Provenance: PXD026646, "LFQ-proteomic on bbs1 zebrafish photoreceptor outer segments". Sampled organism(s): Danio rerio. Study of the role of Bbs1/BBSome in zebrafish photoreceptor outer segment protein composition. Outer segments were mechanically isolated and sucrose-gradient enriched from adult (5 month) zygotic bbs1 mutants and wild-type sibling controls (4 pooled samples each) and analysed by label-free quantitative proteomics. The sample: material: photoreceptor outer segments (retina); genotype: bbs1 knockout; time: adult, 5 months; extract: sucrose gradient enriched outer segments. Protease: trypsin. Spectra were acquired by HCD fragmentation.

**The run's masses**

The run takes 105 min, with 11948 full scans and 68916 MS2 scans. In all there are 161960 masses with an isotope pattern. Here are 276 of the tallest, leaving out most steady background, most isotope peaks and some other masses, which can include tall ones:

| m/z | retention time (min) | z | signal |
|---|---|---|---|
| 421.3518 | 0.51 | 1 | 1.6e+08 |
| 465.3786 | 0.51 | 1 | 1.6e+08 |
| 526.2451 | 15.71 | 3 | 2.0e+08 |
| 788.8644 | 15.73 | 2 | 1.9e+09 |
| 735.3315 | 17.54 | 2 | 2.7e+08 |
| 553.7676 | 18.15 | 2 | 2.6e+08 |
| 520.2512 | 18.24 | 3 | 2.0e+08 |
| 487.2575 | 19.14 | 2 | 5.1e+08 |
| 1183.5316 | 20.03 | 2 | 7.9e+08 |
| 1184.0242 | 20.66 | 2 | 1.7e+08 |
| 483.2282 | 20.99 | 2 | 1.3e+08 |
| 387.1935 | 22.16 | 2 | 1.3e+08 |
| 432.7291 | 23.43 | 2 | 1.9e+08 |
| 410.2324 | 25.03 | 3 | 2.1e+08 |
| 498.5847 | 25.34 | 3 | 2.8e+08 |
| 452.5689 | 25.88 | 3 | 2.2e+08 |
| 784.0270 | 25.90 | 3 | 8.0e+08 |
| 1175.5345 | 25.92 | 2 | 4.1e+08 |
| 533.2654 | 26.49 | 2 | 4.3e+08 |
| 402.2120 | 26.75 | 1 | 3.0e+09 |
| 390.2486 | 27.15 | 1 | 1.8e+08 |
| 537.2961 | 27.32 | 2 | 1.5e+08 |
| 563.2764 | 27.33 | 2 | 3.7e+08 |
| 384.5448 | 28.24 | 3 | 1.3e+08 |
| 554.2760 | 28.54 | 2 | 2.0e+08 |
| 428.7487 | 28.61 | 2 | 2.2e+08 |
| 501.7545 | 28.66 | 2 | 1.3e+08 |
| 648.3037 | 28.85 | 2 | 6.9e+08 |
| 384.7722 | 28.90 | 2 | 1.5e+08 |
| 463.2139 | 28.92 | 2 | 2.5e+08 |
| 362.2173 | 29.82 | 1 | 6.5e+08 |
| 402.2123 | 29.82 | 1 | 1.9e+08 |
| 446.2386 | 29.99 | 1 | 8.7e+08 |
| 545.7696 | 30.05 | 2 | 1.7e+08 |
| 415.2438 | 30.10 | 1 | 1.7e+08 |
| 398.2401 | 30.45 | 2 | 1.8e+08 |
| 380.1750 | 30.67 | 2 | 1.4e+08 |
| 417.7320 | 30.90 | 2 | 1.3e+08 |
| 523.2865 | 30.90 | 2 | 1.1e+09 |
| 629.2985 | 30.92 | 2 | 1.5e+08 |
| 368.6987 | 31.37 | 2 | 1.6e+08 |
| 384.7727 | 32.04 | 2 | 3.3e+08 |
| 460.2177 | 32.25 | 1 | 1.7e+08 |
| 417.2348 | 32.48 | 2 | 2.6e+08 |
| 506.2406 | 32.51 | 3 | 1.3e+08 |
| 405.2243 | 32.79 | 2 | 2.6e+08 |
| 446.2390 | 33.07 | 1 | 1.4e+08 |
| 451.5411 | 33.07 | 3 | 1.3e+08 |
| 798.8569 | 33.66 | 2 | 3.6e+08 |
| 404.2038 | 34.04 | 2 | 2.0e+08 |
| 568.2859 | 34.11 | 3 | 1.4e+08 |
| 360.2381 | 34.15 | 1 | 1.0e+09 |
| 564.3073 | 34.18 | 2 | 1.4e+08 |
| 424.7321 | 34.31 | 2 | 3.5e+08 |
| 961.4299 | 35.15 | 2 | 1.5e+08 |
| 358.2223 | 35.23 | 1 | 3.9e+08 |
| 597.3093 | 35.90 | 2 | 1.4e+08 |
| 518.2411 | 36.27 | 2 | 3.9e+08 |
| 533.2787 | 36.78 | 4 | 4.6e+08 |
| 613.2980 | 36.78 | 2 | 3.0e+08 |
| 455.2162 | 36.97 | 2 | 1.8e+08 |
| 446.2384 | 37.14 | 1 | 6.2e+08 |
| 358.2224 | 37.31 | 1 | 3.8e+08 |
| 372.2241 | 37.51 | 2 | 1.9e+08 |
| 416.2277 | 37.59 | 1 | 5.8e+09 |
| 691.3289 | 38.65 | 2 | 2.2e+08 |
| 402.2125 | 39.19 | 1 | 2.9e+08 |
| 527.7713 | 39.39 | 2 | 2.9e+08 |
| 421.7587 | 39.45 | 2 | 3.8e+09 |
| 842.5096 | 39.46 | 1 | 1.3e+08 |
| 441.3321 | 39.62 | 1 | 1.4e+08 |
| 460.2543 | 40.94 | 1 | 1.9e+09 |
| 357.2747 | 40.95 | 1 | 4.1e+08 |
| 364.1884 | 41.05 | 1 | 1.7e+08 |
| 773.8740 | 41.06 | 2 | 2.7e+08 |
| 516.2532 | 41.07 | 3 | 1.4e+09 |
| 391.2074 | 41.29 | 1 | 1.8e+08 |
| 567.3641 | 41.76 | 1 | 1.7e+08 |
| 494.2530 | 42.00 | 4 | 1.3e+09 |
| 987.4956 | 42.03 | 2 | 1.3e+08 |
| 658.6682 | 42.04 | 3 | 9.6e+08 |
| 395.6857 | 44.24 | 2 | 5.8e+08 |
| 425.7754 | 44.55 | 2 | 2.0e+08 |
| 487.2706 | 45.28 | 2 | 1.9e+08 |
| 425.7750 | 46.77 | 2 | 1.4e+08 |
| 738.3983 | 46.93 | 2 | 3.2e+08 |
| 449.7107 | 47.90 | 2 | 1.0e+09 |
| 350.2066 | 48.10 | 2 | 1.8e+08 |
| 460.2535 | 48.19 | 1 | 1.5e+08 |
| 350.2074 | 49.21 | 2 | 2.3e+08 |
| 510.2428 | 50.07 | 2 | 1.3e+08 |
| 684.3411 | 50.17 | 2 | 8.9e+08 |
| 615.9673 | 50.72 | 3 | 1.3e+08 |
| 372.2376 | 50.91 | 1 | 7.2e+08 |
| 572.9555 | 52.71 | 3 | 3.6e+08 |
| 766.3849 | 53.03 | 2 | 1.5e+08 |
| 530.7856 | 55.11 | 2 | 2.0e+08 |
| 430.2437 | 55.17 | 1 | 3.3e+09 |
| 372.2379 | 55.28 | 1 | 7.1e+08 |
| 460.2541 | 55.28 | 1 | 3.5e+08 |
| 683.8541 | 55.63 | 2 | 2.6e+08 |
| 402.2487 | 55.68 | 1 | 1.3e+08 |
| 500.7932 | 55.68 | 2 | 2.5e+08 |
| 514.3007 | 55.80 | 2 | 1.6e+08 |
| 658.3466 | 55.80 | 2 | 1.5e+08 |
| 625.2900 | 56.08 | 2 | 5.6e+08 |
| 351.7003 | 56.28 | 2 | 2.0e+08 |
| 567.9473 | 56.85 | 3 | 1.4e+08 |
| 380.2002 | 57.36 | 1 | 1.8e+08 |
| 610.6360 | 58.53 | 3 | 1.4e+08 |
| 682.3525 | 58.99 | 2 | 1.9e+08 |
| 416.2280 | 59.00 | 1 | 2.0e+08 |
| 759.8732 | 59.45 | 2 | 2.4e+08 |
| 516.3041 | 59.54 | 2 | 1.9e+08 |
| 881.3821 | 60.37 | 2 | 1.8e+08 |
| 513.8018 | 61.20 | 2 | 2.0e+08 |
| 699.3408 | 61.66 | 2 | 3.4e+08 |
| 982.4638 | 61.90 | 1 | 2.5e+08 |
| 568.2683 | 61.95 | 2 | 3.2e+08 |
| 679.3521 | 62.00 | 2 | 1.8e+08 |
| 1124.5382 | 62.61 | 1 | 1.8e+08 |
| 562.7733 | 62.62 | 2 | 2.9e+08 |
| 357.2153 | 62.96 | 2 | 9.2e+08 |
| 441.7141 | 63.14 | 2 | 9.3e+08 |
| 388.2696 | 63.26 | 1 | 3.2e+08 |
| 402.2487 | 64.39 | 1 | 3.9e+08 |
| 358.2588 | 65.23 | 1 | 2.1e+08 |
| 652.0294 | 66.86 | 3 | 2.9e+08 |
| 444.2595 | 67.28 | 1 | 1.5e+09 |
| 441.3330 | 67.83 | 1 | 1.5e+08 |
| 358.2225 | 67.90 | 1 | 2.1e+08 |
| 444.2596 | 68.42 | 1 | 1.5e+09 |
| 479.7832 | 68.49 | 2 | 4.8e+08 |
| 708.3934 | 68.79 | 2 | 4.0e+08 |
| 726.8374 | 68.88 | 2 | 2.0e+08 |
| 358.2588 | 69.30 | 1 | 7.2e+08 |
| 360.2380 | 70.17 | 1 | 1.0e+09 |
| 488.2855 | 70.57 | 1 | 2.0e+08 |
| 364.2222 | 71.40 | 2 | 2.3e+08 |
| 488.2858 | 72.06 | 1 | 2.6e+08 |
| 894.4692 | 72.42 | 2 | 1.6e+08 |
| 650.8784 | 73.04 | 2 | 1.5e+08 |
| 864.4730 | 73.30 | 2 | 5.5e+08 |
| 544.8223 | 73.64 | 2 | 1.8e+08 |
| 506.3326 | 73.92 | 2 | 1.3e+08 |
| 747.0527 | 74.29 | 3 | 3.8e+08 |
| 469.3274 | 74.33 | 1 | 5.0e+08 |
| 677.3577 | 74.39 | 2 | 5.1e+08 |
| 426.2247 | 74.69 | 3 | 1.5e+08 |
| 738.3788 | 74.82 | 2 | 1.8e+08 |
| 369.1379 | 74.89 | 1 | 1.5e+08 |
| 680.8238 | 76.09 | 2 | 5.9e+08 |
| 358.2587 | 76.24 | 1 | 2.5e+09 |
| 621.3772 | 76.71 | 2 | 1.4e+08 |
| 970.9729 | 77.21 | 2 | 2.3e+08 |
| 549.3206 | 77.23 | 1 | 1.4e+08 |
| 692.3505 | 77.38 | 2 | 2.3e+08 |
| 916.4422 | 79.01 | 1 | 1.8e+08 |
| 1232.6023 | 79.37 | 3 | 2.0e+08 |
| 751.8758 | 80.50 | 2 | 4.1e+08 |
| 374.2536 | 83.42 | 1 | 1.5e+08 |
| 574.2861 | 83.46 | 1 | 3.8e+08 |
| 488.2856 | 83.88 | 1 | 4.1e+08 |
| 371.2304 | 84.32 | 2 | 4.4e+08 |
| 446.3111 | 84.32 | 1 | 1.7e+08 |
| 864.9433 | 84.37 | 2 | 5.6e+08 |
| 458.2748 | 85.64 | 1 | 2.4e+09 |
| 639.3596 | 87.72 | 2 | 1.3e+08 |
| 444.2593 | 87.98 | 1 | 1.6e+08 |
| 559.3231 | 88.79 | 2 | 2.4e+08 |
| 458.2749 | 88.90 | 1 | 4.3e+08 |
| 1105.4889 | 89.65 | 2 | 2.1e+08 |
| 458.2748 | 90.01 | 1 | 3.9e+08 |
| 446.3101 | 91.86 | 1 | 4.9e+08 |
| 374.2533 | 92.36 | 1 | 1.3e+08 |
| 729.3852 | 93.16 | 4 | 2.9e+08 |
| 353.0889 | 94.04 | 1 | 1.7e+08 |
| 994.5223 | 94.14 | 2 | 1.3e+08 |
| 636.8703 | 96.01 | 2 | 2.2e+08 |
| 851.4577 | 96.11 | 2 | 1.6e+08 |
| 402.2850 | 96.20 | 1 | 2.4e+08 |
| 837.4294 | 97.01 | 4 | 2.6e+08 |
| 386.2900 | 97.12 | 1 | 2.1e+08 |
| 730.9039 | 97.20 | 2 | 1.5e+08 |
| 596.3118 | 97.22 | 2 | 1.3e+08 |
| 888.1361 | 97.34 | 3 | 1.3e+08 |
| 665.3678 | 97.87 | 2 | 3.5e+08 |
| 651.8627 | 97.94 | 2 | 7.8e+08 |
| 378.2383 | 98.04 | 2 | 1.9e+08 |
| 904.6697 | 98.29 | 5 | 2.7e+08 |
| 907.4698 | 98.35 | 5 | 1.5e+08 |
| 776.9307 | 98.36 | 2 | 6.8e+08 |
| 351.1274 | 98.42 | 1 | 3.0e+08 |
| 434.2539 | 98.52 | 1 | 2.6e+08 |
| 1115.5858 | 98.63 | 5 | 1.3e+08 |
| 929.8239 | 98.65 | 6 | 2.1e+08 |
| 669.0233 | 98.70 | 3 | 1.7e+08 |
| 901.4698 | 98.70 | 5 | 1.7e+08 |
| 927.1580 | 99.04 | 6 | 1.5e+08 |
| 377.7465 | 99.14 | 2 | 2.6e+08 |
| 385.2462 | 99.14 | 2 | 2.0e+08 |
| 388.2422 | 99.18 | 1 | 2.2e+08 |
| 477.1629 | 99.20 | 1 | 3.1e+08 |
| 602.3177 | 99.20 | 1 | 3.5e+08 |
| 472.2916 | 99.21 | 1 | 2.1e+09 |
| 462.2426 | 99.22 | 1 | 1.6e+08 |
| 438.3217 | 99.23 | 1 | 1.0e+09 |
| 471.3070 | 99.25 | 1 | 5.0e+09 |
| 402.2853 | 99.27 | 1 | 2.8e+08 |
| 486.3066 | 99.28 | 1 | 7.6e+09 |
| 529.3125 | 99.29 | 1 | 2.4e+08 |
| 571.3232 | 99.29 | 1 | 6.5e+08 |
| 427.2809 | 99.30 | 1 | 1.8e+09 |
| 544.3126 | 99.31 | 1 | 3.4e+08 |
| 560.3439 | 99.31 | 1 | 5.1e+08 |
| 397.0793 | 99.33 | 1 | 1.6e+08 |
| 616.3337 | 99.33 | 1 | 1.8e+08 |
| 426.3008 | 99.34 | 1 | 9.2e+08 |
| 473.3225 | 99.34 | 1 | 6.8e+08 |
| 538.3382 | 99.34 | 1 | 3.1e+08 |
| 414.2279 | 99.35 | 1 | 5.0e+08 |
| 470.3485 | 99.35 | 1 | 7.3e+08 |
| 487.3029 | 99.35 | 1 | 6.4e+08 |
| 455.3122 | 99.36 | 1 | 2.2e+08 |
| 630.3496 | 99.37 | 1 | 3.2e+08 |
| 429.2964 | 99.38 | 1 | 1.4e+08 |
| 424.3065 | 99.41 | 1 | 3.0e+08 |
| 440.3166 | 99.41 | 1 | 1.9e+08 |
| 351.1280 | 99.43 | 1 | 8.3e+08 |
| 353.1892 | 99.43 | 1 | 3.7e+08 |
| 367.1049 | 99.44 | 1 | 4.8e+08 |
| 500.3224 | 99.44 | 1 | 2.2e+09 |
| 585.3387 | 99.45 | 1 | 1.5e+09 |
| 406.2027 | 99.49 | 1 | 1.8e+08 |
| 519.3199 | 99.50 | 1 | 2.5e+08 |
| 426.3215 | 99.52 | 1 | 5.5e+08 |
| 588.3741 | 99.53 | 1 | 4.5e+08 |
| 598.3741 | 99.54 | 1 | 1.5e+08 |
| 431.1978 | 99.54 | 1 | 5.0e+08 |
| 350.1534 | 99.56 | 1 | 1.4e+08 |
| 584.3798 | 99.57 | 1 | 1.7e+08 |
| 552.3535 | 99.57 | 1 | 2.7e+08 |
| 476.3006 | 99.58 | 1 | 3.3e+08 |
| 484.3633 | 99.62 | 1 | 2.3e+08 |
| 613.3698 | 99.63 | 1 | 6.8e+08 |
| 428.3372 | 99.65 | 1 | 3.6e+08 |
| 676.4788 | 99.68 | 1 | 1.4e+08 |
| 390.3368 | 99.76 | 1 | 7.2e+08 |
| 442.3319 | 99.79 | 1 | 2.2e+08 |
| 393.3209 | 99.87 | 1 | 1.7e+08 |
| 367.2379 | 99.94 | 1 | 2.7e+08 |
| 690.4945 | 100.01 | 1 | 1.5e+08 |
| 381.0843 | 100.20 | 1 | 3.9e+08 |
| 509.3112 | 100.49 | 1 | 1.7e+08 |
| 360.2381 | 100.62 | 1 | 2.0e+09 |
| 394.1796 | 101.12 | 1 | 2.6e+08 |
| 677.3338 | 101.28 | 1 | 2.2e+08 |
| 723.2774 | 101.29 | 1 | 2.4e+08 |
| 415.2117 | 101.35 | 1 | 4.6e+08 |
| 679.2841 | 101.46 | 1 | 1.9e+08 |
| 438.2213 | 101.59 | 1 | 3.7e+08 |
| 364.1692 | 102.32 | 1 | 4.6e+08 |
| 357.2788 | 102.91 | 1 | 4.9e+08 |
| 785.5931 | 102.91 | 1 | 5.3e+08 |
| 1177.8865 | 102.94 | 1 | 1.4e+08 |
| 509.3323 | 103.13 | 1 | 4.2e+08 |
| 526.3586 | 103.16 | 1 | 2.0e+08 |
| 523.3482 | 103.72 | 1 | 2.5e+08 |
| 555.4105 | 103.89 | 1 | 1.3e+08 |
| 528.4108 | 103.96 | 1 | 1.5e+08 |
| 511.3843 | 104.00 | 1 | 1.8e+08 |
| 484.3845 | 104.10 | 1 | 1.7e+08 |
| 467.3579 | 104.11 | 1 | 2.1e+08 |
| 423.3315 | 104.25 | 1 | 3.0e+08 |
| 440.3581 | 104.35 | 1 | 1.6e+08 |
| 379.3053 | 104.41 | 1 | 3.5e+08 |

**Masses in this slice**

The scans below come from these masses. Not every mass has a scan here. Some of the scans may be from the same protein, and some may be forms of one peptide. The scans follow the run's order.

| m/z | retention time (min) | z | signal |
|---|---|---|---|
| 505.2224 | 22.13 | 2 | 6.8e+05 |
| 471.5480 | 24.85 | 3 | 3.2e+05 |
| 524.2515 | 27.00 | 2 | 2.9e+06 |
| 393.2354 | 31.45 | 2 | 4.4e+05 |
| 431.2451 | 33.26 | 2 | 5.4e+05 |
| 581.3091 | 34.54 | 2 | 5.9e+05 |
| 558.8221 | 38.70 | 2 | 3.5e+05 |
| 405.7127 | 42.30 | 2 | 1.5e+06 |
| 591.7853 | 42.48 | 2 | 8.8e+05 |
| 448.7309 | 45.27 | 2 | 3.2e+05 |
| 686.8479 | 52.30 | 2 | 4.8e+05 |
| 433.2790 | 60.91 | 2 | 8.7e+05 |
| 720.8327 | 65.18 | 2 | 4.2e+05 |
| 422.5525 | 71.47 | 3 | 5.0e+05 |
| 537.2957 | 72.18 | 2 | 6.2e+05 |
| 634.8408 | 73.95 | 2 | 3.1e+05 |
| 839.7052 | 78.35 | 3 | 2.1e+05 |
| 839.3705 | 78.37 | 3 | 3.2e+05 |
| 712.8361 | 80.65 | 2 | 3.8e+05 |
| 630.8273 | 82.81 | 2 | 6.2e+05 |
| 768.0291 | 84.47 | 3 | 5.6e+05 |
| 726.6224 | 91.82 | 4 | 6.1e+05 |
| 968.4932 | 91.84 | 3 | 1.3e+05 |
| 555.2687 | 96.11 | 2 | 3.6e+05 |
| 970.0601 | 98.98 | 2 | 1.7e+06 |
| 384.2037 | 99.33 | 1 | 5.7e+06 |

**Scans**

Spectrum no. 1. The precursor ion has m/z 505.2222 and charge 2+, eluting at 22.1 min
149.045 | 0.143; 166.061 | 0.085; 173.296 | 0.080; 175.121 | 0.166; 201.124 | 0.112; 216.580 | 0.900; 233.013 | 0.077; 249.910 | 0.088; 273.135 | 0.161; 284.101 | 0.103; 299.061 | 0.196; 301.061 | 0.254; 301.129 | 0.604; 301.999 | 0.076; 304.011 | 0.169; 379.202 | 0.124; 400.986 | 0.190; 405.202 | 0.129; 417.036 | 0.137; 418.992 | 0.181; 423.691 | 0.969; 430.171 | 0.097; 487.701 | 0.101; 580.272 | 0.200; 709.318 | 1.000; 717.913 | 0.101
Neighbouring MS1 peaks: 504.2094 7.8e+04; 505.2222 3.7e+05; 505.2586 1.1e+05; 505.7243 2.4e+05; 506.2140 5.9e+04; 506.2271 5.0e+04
Match: YHEEFER
Posterior probability: 95%
Competing matches: n/a
Fragment assignments:
- 175.12: y1
- 273.14: a2
- 301.13: b2
- 423.69: y6^2
- 430.17: b3
- 580.27: y4
- 709.32: y5

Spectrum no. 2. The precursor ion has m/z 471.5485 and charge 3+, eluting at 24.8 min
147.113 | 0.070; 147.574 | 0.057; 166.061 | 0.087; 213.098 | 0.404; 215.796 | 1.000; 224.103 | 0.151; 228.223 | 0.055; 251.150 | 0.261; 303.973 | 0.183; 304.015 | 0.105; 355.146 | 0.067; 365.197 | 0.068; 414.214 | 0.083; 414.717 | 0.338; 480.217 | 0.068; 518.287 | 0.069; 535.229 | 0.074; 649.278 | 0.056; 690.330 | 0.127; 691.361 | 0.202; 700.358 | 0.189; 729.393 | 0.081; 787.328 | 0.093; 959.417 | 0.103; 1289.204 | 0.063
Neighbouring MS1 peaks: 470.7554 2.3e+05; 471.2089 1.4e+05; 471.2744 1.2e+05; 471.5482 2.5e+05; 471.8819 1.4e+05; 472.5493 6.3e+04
Match: no confident match

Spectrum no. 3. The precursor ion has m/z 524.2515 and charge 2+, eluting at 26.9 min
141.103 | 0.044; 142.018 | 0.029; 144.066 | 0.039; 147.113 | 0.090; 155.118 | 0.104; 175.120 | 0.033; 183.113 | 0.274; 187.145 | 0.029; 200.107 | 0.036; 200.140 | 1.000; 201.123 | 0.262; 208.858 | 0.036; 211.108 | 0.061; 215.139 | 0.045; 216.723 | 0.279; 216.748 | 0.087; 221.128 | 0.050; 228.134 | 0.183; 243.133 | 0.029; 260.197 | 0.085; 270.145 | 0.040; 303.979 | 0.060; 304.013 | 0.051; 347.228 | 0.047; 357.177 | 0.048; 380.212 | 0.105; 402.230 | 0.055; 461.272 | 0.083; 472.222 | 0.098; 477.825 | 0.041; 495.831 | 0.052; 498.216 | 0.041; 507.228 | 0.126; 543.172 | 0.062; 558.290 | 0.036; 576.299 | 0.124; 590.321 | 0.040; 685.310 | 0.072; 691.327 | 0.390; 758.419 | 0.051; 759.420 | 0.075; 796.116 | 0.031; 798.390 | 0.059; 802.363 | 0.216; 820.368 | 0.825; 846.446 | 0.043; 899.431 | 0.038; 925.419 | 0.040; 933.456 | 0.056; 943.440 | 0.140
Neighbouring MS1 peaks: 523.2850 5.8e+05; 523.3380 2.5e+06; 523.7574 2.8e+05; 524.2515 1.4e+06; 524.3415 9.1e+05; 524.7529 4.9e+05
Match: NLEDDNSLK
Posterior probability: 99%
Competing matches: n/a
Fragment assignments:
- 147.11: y1
- 183.11: int. SL-H2O
- 200.14: a2
- 201.12: int. SL
- 211.11: b2-NH3
- 215.14: int. LE-CO
- 228.13: b2
- 243.13: int. LE
- 260.20: y2
- 347.23: y3
- 357.18: b3
- 461.27: y4
- 558.29: y5-H2O
- 576.30: y5
- 691.33: y6
- 802.36: y7-H2O
- 820.37: y7
- 933.46: y8

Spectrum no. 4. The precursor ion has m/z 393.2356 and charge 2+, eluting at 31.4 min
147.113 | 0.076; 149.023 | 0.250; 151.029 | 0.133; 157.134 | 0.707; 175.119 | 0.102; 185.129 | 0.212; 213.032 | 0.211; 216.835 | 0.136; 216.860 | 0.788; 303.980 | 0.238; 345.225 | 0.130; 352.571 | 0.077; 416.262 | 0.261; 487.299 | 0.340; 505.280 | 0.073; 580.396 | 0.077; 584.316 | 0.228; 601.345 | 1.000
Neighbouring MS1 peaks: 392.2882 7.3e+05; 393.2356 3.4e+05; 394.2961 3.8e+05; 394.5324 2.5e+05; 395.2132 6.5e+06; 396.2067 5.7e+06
Match: ALNAALGR
Posterior probability: 99%
Competing matches: n/a
Fragment assignments:
- 157.13: a2
- 175.12: y1
- 185.13: b2
- 345.23: y3
- 416.26: y4
- 487.30: y5
- 584.32: y6-NH3
- 601.35: y6

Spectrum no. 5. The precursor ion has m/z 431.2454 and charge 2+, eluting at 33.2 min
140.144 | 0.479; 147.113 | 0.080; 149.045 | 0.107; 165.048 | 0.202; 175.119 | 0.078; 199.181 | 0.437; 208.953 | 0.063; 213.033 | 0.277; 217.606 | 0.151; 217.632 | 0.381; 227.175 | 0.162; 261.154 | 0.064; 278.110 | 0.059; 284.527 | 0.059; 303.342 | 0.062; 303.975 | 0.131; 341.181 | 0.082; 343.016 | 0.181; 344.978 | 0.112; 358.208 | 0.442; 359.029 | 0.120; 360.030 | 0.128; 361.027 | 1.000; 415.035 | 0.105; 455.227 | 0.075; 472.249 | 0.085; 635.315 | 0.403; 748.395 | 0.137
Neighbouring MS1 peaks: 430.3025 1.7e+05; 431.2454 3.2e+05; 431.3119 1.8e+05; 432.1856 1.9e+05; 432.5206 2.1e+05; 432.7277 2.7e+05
Match: LLYNPNK
Posterior probability: 99%
Competing matches: n/a
Fragment assignments:
- 147.11: y1
- 199.18: a2
- 227.18: b2
- 261.15: y2
- 341.18: y3-NH3
- 358.21: y3
- 455.23: y4-NH3
- 472.25: y4
- 635.32: y5
- 748.40: y6

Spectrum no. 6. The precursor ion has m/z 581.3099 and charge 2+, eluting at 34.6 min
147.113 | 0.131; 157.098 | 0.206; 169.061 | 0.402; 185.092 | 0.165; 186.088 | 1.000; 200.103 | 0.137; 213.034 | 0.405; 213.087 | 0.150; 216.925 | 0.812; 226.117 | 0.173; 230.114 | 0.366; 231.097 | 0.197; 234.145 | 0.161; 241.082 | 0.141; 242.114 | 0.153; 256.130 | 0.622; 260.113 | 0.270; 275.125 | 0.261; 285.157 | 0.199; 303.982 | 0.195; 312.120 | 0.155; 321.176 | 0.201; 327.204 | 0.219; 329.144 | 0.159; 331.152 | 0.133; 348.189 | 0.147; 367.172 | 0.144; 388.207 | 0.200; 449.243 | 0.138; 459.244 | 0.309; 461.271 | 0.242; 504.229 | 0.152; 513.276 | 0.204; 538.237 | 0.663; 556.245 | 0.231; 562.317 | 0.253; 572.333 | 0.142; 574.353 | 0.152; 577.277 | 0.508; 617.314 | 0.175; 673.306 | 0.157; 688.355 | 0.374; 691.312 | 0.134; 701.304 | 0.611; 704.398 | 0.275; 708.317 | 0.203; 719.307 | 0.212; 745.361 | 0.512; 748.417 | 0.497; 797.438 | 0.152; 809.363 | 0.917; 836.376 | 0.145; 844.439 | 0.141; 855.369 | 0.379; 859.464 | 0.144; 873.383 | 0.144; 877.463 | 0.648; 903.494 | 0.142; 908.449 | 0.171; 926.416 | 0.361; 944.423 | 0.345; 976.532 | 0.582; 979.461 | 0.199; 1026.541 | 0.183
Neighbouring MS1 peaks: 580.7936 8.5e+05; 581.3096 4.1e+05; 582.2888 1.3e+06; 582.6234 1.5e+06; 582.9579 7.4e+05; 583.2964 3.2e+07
Match: GQVESVLQSSK
Posterior probability: 99%
Competing matches: n/a
Fragment assignments:
- 147.11: y1
- 169.06: b2-NH3
- 186.09: b2
- 234.15: y2
- 285.16: b3
- 321.18: y3
- 449.24: y4
- 562.32: y5
- 748.42: y7
- 859.46: y8-H2O
- 877.46: y8
- 976.53: y9

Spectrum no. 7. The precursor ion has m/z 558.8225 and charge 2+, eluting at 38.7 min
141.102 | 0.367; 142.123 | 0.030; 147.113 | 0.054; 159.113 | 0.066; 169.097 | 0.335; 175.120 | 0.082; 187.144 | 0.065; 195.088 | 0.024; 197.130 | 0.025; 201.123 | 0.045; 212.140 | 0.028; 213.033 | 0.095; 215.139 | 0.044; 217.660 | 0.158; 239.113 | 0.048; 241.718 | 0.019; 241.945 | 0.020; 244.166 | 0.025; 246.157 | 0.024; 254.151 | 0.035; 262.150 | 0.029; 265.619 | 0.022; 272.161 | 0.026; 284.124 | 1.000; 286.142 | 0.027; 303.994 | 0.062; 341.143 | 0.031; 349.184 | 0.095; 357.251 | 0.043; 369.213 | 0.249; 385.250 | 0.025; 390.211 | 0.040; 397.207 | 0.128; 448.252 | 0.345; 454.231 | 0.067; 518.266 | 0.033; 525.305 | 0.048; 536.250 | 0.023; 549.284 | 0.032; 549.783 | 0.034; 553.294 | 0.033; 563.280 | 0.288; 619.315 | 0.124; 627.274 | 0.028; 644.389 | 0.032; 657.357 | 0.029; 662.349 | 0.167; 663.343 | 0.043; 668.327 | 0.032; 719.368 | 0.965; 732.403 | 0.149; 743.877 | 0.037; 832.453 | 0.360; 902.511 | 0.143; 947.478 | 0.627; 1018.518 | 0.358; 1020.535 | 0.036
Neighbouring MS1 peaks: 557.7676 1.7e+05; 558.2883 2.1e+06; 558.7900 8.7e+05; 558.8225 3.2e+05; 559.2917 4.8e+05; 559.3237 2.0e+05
Match: LTGIITQGASR
Posterior probability: 90%
Competing matches: n/a
Fragment assignments:
- 175.12: y1
- 187.14: a2
- 197.13: b2-H2O
- 215.14: b2
- 244.17: a3
- 254.15: b3-H2O
- 262.15: y2
- 272.16: b3
- 357.25: a4
- 385.25: b4
- 390.21: y4
- 518.27: y5
- 619.32: y6
- 732.40: y7
- 902.51: y9

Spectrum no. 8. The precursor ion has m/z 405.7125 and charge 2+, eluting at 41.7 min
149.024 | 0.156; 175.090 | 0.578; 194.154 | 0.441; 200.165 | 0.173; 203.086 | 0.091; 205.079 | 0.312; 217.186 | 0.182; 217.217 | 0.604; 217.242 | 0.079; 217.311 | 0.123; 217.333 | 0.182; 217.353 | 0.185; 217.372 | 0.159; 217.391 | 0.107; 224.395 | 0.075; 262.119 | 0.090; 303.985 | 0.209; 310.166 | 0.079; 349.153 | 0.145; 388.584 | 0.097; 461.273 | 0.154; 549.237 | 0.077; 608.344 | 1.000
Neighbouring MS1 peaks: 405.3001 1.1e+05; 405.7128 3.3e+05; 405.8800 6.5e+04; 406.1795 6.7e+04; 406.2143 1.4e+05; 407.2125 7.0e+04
Match: no confident match

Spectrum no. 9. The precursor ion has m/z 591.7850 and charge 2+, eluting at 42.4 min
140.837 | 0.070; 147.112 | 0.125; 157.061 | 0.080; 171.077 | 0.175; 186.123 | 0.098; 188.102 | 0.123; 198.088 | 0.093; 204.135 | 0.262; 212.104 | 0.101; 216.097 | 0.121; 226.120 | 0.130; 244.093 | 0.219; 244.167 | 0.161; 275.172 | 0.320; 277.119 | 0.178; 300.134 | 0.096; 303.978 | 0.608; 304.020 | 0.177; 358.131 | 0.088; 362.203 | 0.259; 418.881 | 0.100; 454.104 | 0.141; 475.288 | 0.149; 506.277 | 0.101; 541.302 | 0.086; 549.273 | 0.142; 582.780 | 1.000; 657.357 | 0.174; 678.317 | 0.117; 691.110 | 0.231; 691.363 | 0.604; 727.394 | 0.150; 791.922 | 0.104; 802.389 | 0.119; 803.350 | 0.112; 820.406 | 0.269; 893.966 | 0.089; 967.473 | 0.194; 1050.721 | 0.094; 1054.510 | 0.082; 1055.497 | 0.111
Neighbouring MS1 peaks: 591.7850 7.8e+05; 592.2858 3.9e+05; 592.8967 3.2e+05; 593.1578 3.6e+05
Match: QSFESELSAGK
Posterior probability: 99%
Competing matches: n/a
Fragment assignments:
- 147.11: y1
- 186.12: y2-H2O
- 188.10: a2
- 198.09: b2-H2O
- 204.14: y2
- 216.10: b2
- 275.17: y3
- 277.12: int. FE
- 362.20: y4
- 475.29: y5
- 582.78: p-H2O^2
- 691.36: y7
- 802.39: y8-H2O
- 803.35: b7-H2O
- 820.41: y8
- 967.47: y9
- 1054.51: y10

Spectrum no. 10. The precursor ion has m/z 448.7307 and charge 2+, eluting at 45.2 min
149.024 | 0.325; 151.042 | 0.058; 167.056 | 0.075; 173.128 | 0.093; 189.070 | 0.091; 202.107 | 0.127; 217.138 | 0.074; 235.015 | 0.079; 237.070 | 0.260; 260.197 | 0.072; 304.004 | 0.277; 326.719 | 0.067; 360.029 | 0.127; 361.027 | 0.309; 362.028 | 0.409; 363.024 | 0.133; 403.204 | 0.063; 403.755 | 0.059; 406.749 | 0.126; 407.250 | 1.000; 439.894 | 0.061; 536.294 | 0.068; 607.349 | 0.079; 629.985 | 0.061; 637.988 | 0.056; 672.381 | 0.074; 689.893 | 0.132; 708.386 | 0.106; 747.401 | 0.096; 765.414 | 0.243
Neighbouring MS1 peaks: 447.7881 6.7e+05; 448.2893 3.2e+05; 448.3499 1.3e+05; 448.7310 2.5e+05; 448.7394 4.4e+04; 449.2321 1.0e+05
Match: MGTAEFIK
Posterior probability: 90%
Competing matches: n/a
Fragment assignments:
- 189.07: b2
- 260.20: y2
- 607.35: y5
- 708.39: y6
- 747.40: y7-H2O
- 765.41: y7

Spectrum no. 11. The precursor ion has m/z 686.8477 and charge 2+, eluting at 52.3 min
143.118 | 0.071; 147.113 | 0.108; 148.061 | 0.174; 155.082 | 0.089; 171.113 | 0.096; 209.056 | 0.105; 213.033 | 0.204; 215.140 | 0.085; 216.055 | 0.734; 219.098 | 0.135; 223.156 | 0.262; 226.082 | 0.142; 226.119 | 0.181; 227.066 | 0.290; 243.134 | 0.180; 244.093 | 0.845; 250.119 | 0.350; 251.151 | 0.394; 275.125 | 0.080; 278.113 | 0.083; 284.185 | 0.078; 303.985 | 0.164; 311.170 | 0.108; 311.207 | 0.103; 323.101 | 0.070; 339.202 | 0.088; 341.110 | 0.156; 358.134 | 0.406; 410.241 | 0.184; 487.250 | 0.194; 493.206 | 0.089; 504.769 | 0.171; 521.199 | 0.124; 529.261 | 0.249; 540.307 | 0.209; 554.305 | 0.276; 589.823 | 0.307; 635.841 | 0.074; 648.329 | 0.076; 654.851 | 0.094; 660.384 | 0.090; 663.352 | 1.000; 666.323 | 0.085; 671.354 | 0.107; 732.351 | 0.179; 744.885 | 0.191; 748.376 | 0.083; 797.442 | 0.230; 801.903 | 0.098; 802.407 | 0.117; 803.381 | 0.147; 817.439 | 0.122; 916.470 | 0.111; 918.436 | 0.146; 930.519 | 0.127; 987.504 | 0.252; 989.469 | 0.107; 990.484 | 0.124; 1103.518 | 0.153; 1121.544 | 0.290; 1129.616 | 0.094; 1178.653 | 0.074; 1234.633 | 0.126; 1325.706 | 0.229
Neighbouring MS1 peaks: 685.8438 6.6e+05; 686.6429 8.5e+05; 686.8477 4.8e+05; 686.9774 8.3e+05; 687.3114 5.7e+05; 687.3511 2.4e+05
Match: GIVNAWSSAPQDK
Posterior probability: 90%
Competing matches: n/a
Fragment assignments:
- 143.12: a2
- 147.11: y1
- 171.11: b2
- 487.25: y4
- 732.35: y7
- 918.44: y8
- 989.47: y9
- 1103.52: y10

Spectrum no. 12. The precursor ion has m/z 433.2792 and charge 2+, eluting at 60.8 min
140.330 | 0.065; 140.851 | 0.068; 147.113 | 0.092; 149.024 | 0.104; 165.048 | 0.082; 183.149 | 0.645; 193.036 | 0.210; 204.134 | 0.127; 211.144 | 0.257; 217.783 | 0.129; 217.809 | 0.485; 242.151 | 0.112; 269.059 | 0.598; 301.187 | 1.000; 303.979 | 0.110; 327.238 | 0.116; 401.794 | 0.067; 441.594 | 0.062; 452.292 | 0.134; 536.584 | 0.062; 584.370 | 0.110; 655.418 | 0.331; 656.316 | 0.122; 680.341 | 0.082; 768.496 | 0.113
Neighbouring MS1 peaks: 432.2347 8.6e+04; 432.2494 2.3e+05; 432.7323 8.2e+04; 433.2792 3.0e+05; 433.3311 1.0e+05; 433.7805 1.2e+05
Match: PLAGLIPGK
Posterior probability: 99%
Competing matches: n/a
Fragment assignments:
- 147.11: y1
- 183.15: a2
- 204.13: y2
- 211.14: b2
- 242.15: int. LAG
- 301.19: y3
- 452.29: b5
- 584.37: y6
- 655.42: y7
- 768.50: y8

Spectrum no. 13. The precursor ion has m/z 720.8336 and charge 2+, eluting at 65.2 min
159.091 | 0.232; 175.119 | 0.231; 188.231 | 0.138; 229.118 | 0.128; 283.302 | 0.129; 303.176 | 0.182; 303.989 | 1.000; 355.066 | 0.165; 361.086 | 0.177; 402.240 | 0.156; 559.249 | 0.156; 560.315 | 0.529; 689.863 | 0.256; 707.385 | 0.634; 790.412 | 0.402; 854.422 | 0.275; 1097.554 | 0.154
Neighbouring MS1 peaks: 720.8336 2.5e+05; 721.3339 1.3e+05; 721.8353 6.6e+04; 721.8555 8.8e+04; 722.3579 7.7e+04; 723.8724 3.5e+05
Match: IDDGWM(ox)FGTVQR
Posterior probability: 99%
Competing matches: n/a
Fragment assignments:
- 159.09: immonium W
- 175.12: y1
- 229.12: b2
- 303.18: y2
- 402.24: y3
- 560.32: y5
- 707.39: y6
- 854.42: y7

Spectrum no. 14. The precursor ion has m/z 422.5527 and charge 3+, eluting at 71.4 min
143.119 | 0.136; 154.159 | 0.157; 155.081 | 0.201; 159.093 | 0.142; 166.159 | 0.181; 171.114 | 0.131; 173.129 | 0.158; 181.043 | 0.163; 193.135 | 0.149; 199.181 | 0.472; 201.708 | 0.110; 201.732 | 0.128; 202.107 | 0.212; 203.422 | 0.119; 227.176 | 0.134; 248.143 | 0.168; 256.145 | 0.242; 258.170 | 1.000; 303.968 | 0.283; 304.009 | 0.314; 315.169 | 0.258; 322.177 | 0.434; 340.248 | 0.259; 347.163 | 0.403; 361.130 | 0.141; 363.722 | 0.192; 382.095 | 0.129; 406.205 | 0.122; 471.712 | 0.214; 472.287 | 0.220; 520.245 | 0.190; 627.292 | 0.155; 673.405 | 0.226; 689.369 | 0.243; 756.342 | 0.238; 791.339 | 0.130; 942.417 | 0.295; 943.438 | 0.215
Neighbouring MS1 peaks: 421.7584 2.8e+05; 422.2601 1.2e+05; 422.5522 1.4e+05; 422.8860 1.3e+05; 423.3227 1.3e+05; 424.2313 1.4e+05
Match: ILPWEWHER
Posterior probability: 99%
Competing matches: n/a
Fragment assignments:
- 159.09: immonium W
- 199.18: a2
- 227.18: b2
- 347.16: y7^3
- 471.71: y6^2
- 520.25: y7^2
- 627.29: y4
- 756.34: y5
- 942.42: y6

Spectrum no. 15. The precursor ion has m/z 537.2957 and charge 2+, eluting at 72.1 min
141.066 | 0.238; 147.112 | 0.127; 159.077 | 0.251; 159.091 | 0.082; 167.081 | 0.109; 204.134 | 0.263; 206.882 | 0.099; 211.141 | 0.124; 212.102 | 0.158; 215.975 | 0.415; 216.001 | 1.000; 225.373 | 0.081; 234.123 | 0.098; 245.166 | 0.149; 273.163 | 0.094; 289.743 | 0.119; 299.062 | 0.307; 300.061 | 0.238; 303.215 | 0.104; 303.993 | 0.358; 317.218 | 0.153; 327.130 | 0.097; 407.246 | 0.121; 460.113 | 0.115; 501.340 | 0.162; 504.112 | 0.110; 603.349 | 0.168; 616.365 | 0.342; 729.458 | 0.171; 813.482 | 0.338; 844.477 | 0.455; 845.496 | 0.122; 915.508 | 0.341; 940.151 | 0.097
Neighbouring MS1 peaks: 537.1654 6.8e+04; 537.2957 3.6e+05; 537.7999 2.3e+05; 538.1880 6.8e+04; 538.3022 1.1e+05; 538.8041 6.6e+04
Match: GTADLDALLGK
Posterior probability: 99%
Competing matches: n/a
Fragment assignments:
- 141.07: b2-H2O
- 147.11: y1
- 159.08: b2
- 204.13: y2
- 212.10: b3-H2O
- 317.22: y3
- 327.13: b4-H2O
- 501.34: y5
- 616.37: y6
- 729.46: y7
- 844.48: y8
- 915.51: y9

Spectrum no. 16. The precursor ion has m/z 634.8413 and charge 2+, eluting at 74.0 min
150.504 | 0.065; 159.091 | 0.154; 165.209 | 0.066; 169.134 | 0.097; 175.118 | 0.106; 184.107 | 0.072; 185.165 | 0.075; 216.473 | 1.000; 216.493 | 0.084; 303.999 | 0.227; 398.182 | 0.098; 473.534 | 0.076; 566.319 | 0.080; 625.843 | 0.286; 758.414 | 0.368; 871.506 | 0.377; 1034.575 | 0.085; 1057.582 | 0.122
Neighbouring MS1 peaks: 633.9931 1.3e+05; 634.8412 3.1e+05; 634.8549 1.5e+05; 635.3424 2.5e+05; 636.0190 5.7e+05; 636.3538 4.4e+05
Match: NPWIEVNLQR
Posterior probability: 90%
Competing matches: n/a
Fragment assignments:
- 159.09: immonium W
- 175.12: y1
- 184.11: a2
- 398.18: b3
- 625.84: p-H2O^2
- 758.41: y6
- 871.51: y7
- 1057.58: y8

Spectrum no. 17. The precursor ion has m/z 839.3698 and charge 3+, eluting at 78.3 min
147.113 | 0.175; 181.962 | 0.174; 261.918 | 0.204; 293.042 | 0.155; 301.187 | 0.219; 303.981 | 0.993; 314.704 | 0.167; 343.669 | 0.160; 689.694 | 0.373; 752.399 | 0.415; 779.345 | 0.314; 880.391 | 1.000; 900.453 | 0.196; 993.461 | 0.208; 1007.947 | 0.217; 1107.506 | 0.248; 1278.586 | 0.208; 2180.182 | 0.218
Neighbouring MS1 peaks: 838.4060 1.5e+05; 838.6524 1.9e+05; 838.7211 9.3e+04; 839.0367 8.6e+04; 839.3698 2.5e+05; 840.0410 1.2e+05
Match: SDEGLGHVFYDGMNITEASSEEK isolated at M+1
Posterior probability: 60%
Competing matches: other 40%
Fragment assignments:
- 147.11: y1
- 779.35: y7
- 880.39: y8
- 1107.51: y10

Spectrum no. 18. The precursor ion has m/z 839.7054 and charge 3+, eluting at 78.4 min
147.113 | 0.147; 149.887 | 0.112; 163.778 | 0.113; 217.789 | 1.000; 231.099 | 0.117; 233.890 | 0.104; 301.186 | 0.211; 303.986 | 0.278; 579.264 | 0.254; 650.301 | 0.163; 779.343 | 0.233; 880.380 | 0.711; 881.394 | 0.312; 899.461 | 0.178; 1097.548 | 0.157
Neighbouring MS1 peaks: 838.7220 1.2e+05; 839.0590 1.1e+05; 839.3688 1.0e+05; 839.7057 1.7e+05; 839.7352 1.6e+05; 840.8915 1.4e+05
Match: SDEGLGHVFYDGMNITEASSEEK isolated at M+2
Posterior probability: 60%
Competing matches: other 40%
Fragment assignments:
- 147.11: y1
- 579.26: y5
- 650.30: y6
- 779.34: y7

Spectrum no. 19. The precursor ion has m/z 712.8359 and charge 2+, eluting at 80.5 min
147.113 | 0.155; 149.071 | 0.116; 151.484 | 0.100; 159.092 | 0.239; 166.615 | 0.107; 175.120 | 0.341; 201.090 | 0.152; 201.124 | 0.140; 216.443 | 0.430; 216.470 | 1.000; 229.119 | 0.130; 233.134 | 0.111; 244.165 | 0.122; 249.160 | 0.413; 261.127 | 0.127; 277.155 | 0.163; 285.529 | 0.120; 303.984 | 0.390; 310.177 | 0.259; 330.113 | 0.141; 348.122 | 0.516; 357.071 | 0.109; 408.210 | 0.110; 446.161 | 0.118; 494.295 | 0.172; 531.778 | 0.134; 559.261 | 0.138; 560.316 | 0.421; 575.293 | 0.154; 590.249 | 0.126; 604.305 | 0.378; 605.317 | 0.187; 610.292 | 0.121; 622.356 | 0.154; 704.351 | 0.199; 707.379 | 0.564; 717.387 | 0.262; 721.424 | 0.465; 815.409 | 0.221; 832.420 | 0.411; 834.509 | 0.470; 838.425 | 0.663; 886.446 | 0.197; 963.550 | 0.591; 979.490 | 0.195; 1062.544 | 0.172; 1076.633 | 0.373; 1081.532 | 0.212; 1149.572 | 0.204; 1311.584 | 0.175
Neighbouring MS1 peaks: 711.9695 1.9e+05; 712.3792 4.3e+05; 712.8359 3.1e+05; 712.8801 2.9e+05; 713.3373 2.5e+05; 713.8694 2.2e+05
Compared with scan 13, this peptide measures about 16.00 Da lighter. The peaks in common include scan 13's b2, y1, y5 and y6. Shifted by that mass: scan 13's y7 to 838.43.
Match: IDDGWMFGTVQR
Posterior probability: 99%
Competing matches: n/a
Fragment assignments:
- 159.09: immonium W
- 175.12: y1
- 201.12: a2
- 229.12: b2
- 560.32: y5
- 707.38: y6
- 838.43: y7
- 1081.53: y9
- 1311.58: y11

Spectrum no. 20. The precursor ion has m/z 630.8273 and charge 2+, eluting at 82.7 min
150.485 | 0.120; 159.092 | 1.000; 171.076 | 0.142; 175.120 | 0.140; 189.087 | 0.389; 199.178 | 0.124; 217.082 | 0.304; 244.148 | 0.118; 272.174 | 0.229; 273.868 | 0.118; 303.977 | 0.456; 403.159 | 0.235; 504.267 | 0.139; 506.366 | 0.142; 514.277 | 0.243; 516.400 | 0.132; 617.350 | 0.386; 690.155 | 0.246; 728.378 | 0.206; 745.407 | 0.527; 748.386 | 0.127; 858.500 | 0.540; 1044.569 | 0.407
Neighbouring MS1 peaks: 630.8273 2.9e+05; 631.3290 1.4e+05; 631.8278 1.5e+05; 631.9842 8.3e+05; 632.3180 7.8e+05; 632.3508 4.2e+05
Match: SEWLQLDLEK
Posterior probability: 99%
Competing matches: n/a
Fragment assignments:
- 159.09: immonium W
- 189.09: a2
- 217.08: b2
- 403.16: b3
- 504.27: y4
- 514.28: y8-NH3^2
- 617.35: y5
- 728.38: y6-NH3
- 745.41: y6
- 858.50: y7
- 1044.57: y8

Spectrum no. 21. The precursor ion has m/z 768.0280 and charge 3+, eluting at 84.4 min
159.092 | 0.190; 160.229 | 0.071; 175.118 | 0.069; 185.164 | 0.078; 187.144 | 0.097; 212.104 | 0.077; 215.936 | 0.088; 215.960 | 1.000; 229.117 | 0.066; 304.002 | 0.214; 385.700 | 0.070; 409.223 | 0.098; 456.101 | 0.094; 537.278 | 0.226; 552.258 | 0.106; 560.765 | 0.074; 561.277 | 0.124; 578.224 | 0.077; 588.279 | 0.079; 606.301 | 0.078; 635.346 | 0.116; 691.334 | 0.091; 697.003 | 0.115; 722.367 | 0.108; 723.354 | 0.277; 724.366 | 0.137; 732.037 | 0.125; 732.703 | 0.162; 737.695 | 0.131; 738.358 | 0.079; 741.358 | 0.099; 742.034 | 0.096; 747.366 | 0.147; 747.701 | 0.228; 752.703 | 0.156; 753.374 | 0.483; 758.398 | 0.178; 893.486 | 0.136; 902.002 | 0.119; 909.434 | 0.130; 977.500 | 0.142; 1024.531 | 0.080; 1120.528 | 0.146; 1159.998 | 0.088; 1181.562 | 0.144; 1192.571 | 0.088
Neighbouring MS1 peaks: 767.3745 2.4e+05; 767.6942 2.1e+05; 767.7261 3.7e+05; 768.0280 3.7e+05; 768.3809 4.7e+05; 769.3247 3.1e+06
Match: GDILHVTSQDDPNWWQAYR isolated at M+1
Posterior probability: 90%
Competing matches: n/a
Fragment assignments:
- 159.09: immonium W
- 175.12: y1
- 409.22: y3
- 537.28: y4
- 552.26: y8-NH3^2
- 560.77: y8^2
- 635.35: b6
- 723.35: y5
- 909.43: y6
- 1120.53: y8
- 1181.56: b11

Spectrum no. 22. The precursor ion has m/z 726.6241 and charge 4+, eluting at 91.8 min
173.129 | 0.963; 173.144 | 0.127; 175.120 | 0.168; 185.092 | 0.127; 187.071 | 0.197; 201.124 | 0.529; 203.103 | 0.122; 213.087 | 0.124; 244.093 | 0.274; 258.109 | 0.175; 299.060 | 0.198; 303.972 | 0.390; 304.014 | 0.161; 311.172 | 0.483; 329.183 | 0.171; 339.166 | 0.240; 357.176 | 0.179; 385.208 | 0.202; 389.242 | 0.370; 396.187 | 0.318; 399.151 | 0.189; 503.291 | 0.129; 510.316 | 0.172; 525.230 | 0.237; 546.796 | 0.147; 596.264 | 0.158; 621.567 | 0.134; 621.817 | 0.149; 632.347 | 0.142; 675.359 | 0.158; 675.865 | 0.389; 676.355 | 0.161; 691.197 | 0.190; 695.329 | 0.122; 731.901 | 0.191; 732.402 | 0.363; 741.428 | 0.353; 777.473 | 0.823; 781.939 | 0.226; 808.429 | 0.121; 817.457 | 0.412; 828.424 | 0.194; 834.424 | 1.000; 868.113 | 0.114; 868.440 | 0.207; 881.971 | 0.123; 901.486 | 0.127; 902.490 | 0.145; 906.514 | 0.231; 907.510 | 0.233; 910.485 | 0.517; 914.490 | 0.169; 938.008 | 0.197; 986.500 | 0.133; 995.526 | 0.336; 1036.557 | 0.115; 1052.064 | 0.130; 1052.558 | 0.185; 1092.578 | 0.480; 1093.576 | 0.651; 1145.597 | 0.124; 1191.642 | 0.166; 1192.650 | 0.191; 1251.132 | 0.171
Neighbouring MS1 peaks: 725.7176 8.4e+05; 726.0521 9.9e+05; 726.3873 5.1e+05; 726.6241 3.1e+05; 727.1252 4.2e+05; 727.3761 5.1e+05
Match: TVTTPDADLDASTLAHTLTHTPADAVLR
Posterior probability: 90%
Competing matches: n/a
Fragment assignments:
- 173.13: a2
- 175.12: y1
- 201.12: b2
- 258.11: int. ADA
- 385.21: b4-H2O
- 399.15: int. PDAD
- 741.43: y7
- 834.42: y24^3
- 868.11: y25^3
- 868.44: y25^3 isotope
- 902.49: y17^2
- 938.01: y18^2
- 995.53: y19^2
- 1052.06: y20^2
- 1052.56: y20^2 isotope
- 1251.13: y24^2
Probably co-isolated: EGGLGEAVLSAVGEEPGIVVHR/3 at m/z 725.72, with b2 187.07, b3 244.09, b4 357.18, y4 510.32, y7 777.47, y8 906.51, y10 1092.58, y11 1191.64

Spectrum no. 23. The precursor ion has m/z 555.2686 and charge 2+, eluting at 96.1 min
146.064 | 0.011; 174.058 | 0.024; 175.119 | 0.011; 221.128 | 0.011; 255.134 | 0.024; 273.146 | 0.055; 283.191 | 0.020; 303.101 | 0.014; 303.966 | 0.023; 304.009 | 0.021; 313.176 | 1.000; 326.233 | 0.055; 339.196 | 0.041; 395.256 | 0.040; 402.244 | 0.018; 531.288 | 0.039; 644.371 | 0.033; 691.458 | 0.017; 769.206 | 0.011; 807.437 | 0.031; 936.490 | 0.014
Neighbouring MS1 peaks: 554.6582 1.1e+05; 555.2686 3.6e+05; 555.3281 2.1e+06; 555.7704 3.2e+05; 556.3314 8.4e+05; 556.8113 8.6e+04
Match: (ac)-MEYLENIR
Posterior probability: 90%
Competing matches: n/a
Fragment assignments:
- 146.06: a1
- 174.06: b1
- 175.12: y1
- 303.10: b2
- 402.24: y3
- 531.29: y4
- 644.37: y5
- 807.44: y6

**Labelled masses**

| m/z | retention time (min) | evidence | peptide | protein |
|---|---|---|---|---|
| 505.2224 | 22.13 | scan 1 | YHEEFER | Uncharacterized protein (A0AC58ISZ3) |
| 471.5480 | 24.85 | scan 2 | unassigned | - |
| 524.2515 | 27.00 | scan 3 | NLEDDNSLK | aqp9b |
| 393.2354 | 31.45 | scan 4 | ALNAALGR | aimp2 |
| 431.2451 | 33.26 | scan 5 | LLYNPNK | pals1b |
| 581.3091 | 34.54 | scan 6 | GQVESVLQSSK | pals1b |
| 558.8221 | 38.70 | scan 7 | LTGIITQGASR | mfge8a |
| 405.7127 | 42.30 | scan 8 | unassigned | - |
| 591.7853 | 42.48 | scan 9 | QSFESELSAGK | pals1b |
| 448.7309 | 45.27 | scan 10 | MGTAEFIK | mfge8a |
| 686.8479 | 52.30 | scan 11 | GIVNAWSSAPQDK | mfge8a |
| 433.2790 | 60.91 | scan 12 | PLAGLIPGK | pals1b |
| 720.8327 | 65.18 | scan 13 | IDDGWM(ox)FGTVQR | Uncharacterized protein (A0AC58ISZ3) |
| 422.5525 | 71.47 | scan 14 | ILPWEWHER | mfge8a |
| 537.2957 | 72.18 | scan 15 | GTADLDALLGK | a variant or close relative of aimp2 |
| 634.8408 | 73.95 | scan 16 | NPWIEVNLQR | a variant or close relative of mfge8a |
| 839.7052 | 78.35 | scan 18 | SDEGLGHVFYDGMNITEASSEEK isolated at M+2 (uncertain) | pals1b, if the peptide is right |
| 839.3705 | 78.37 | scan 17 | SDEGLGHVFYDGMNITEASSEEK isolated at M+1 (uncertain) | pals1b, if the peptide is right |
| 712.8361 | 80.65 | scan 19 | IDDGWMFGTVQR | Uncharacterized protein (A0AC58ISZ3) |
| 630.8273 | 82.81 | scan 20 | SEWLQLDLEK | mfge8a |
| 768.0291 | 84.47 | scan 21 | GDILHVTSQDDPNWWQAYR isolated at M+1 | pals1b |
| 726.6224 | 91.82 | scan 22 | TVTTPDADLDASTLAHTLTHTPADAVLR | aimp2 |
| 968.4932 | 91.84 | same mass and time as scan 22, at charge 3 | TVTTPDADLDASTLAHTLTHTPADAVLR | aimp2 |
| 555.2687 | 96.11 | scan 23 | (ac)-MEYLENIR | aqp9b |
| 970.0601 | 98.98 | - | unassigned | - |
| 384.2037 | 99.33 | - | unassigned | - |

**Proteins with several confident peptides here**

- Scans 1, 13 and 19: 2 peptides of Uncharacterized protein (LOC137489732, A0AC58ISZ3). These scans cover residues 1845-1851 and 2036-2047 of its 2063 residues.
- Scans 3 and 23: 2 peptides of Aquaporin-9b (aqp9b, D5FFZ1). These scans cover residues 1-8 and 274-282 of its 291 residues.
- Scans 4, 15 and 22: 3 peptides of Aminoacyl tRNA synthase complex-interacting multifunctional protein 2 (aimp2, Q7T3C0) or of its close relatives.
- Scans 5, 6, 9, 12 and 21: 5 peptides of Protein PALS1 (pals1b, A0A8M1NWX5). These scans cover residues 155-165, 333-351, 359-367, 404-410 and 490-500 of its 639 residues. Scans 17 and 18 may belong here too.
- Scans 7, 10, 11, 14, 16 and 20: 6 peptides of Mfge8l protein (mfge8a, A4QP32) or of its close relatives.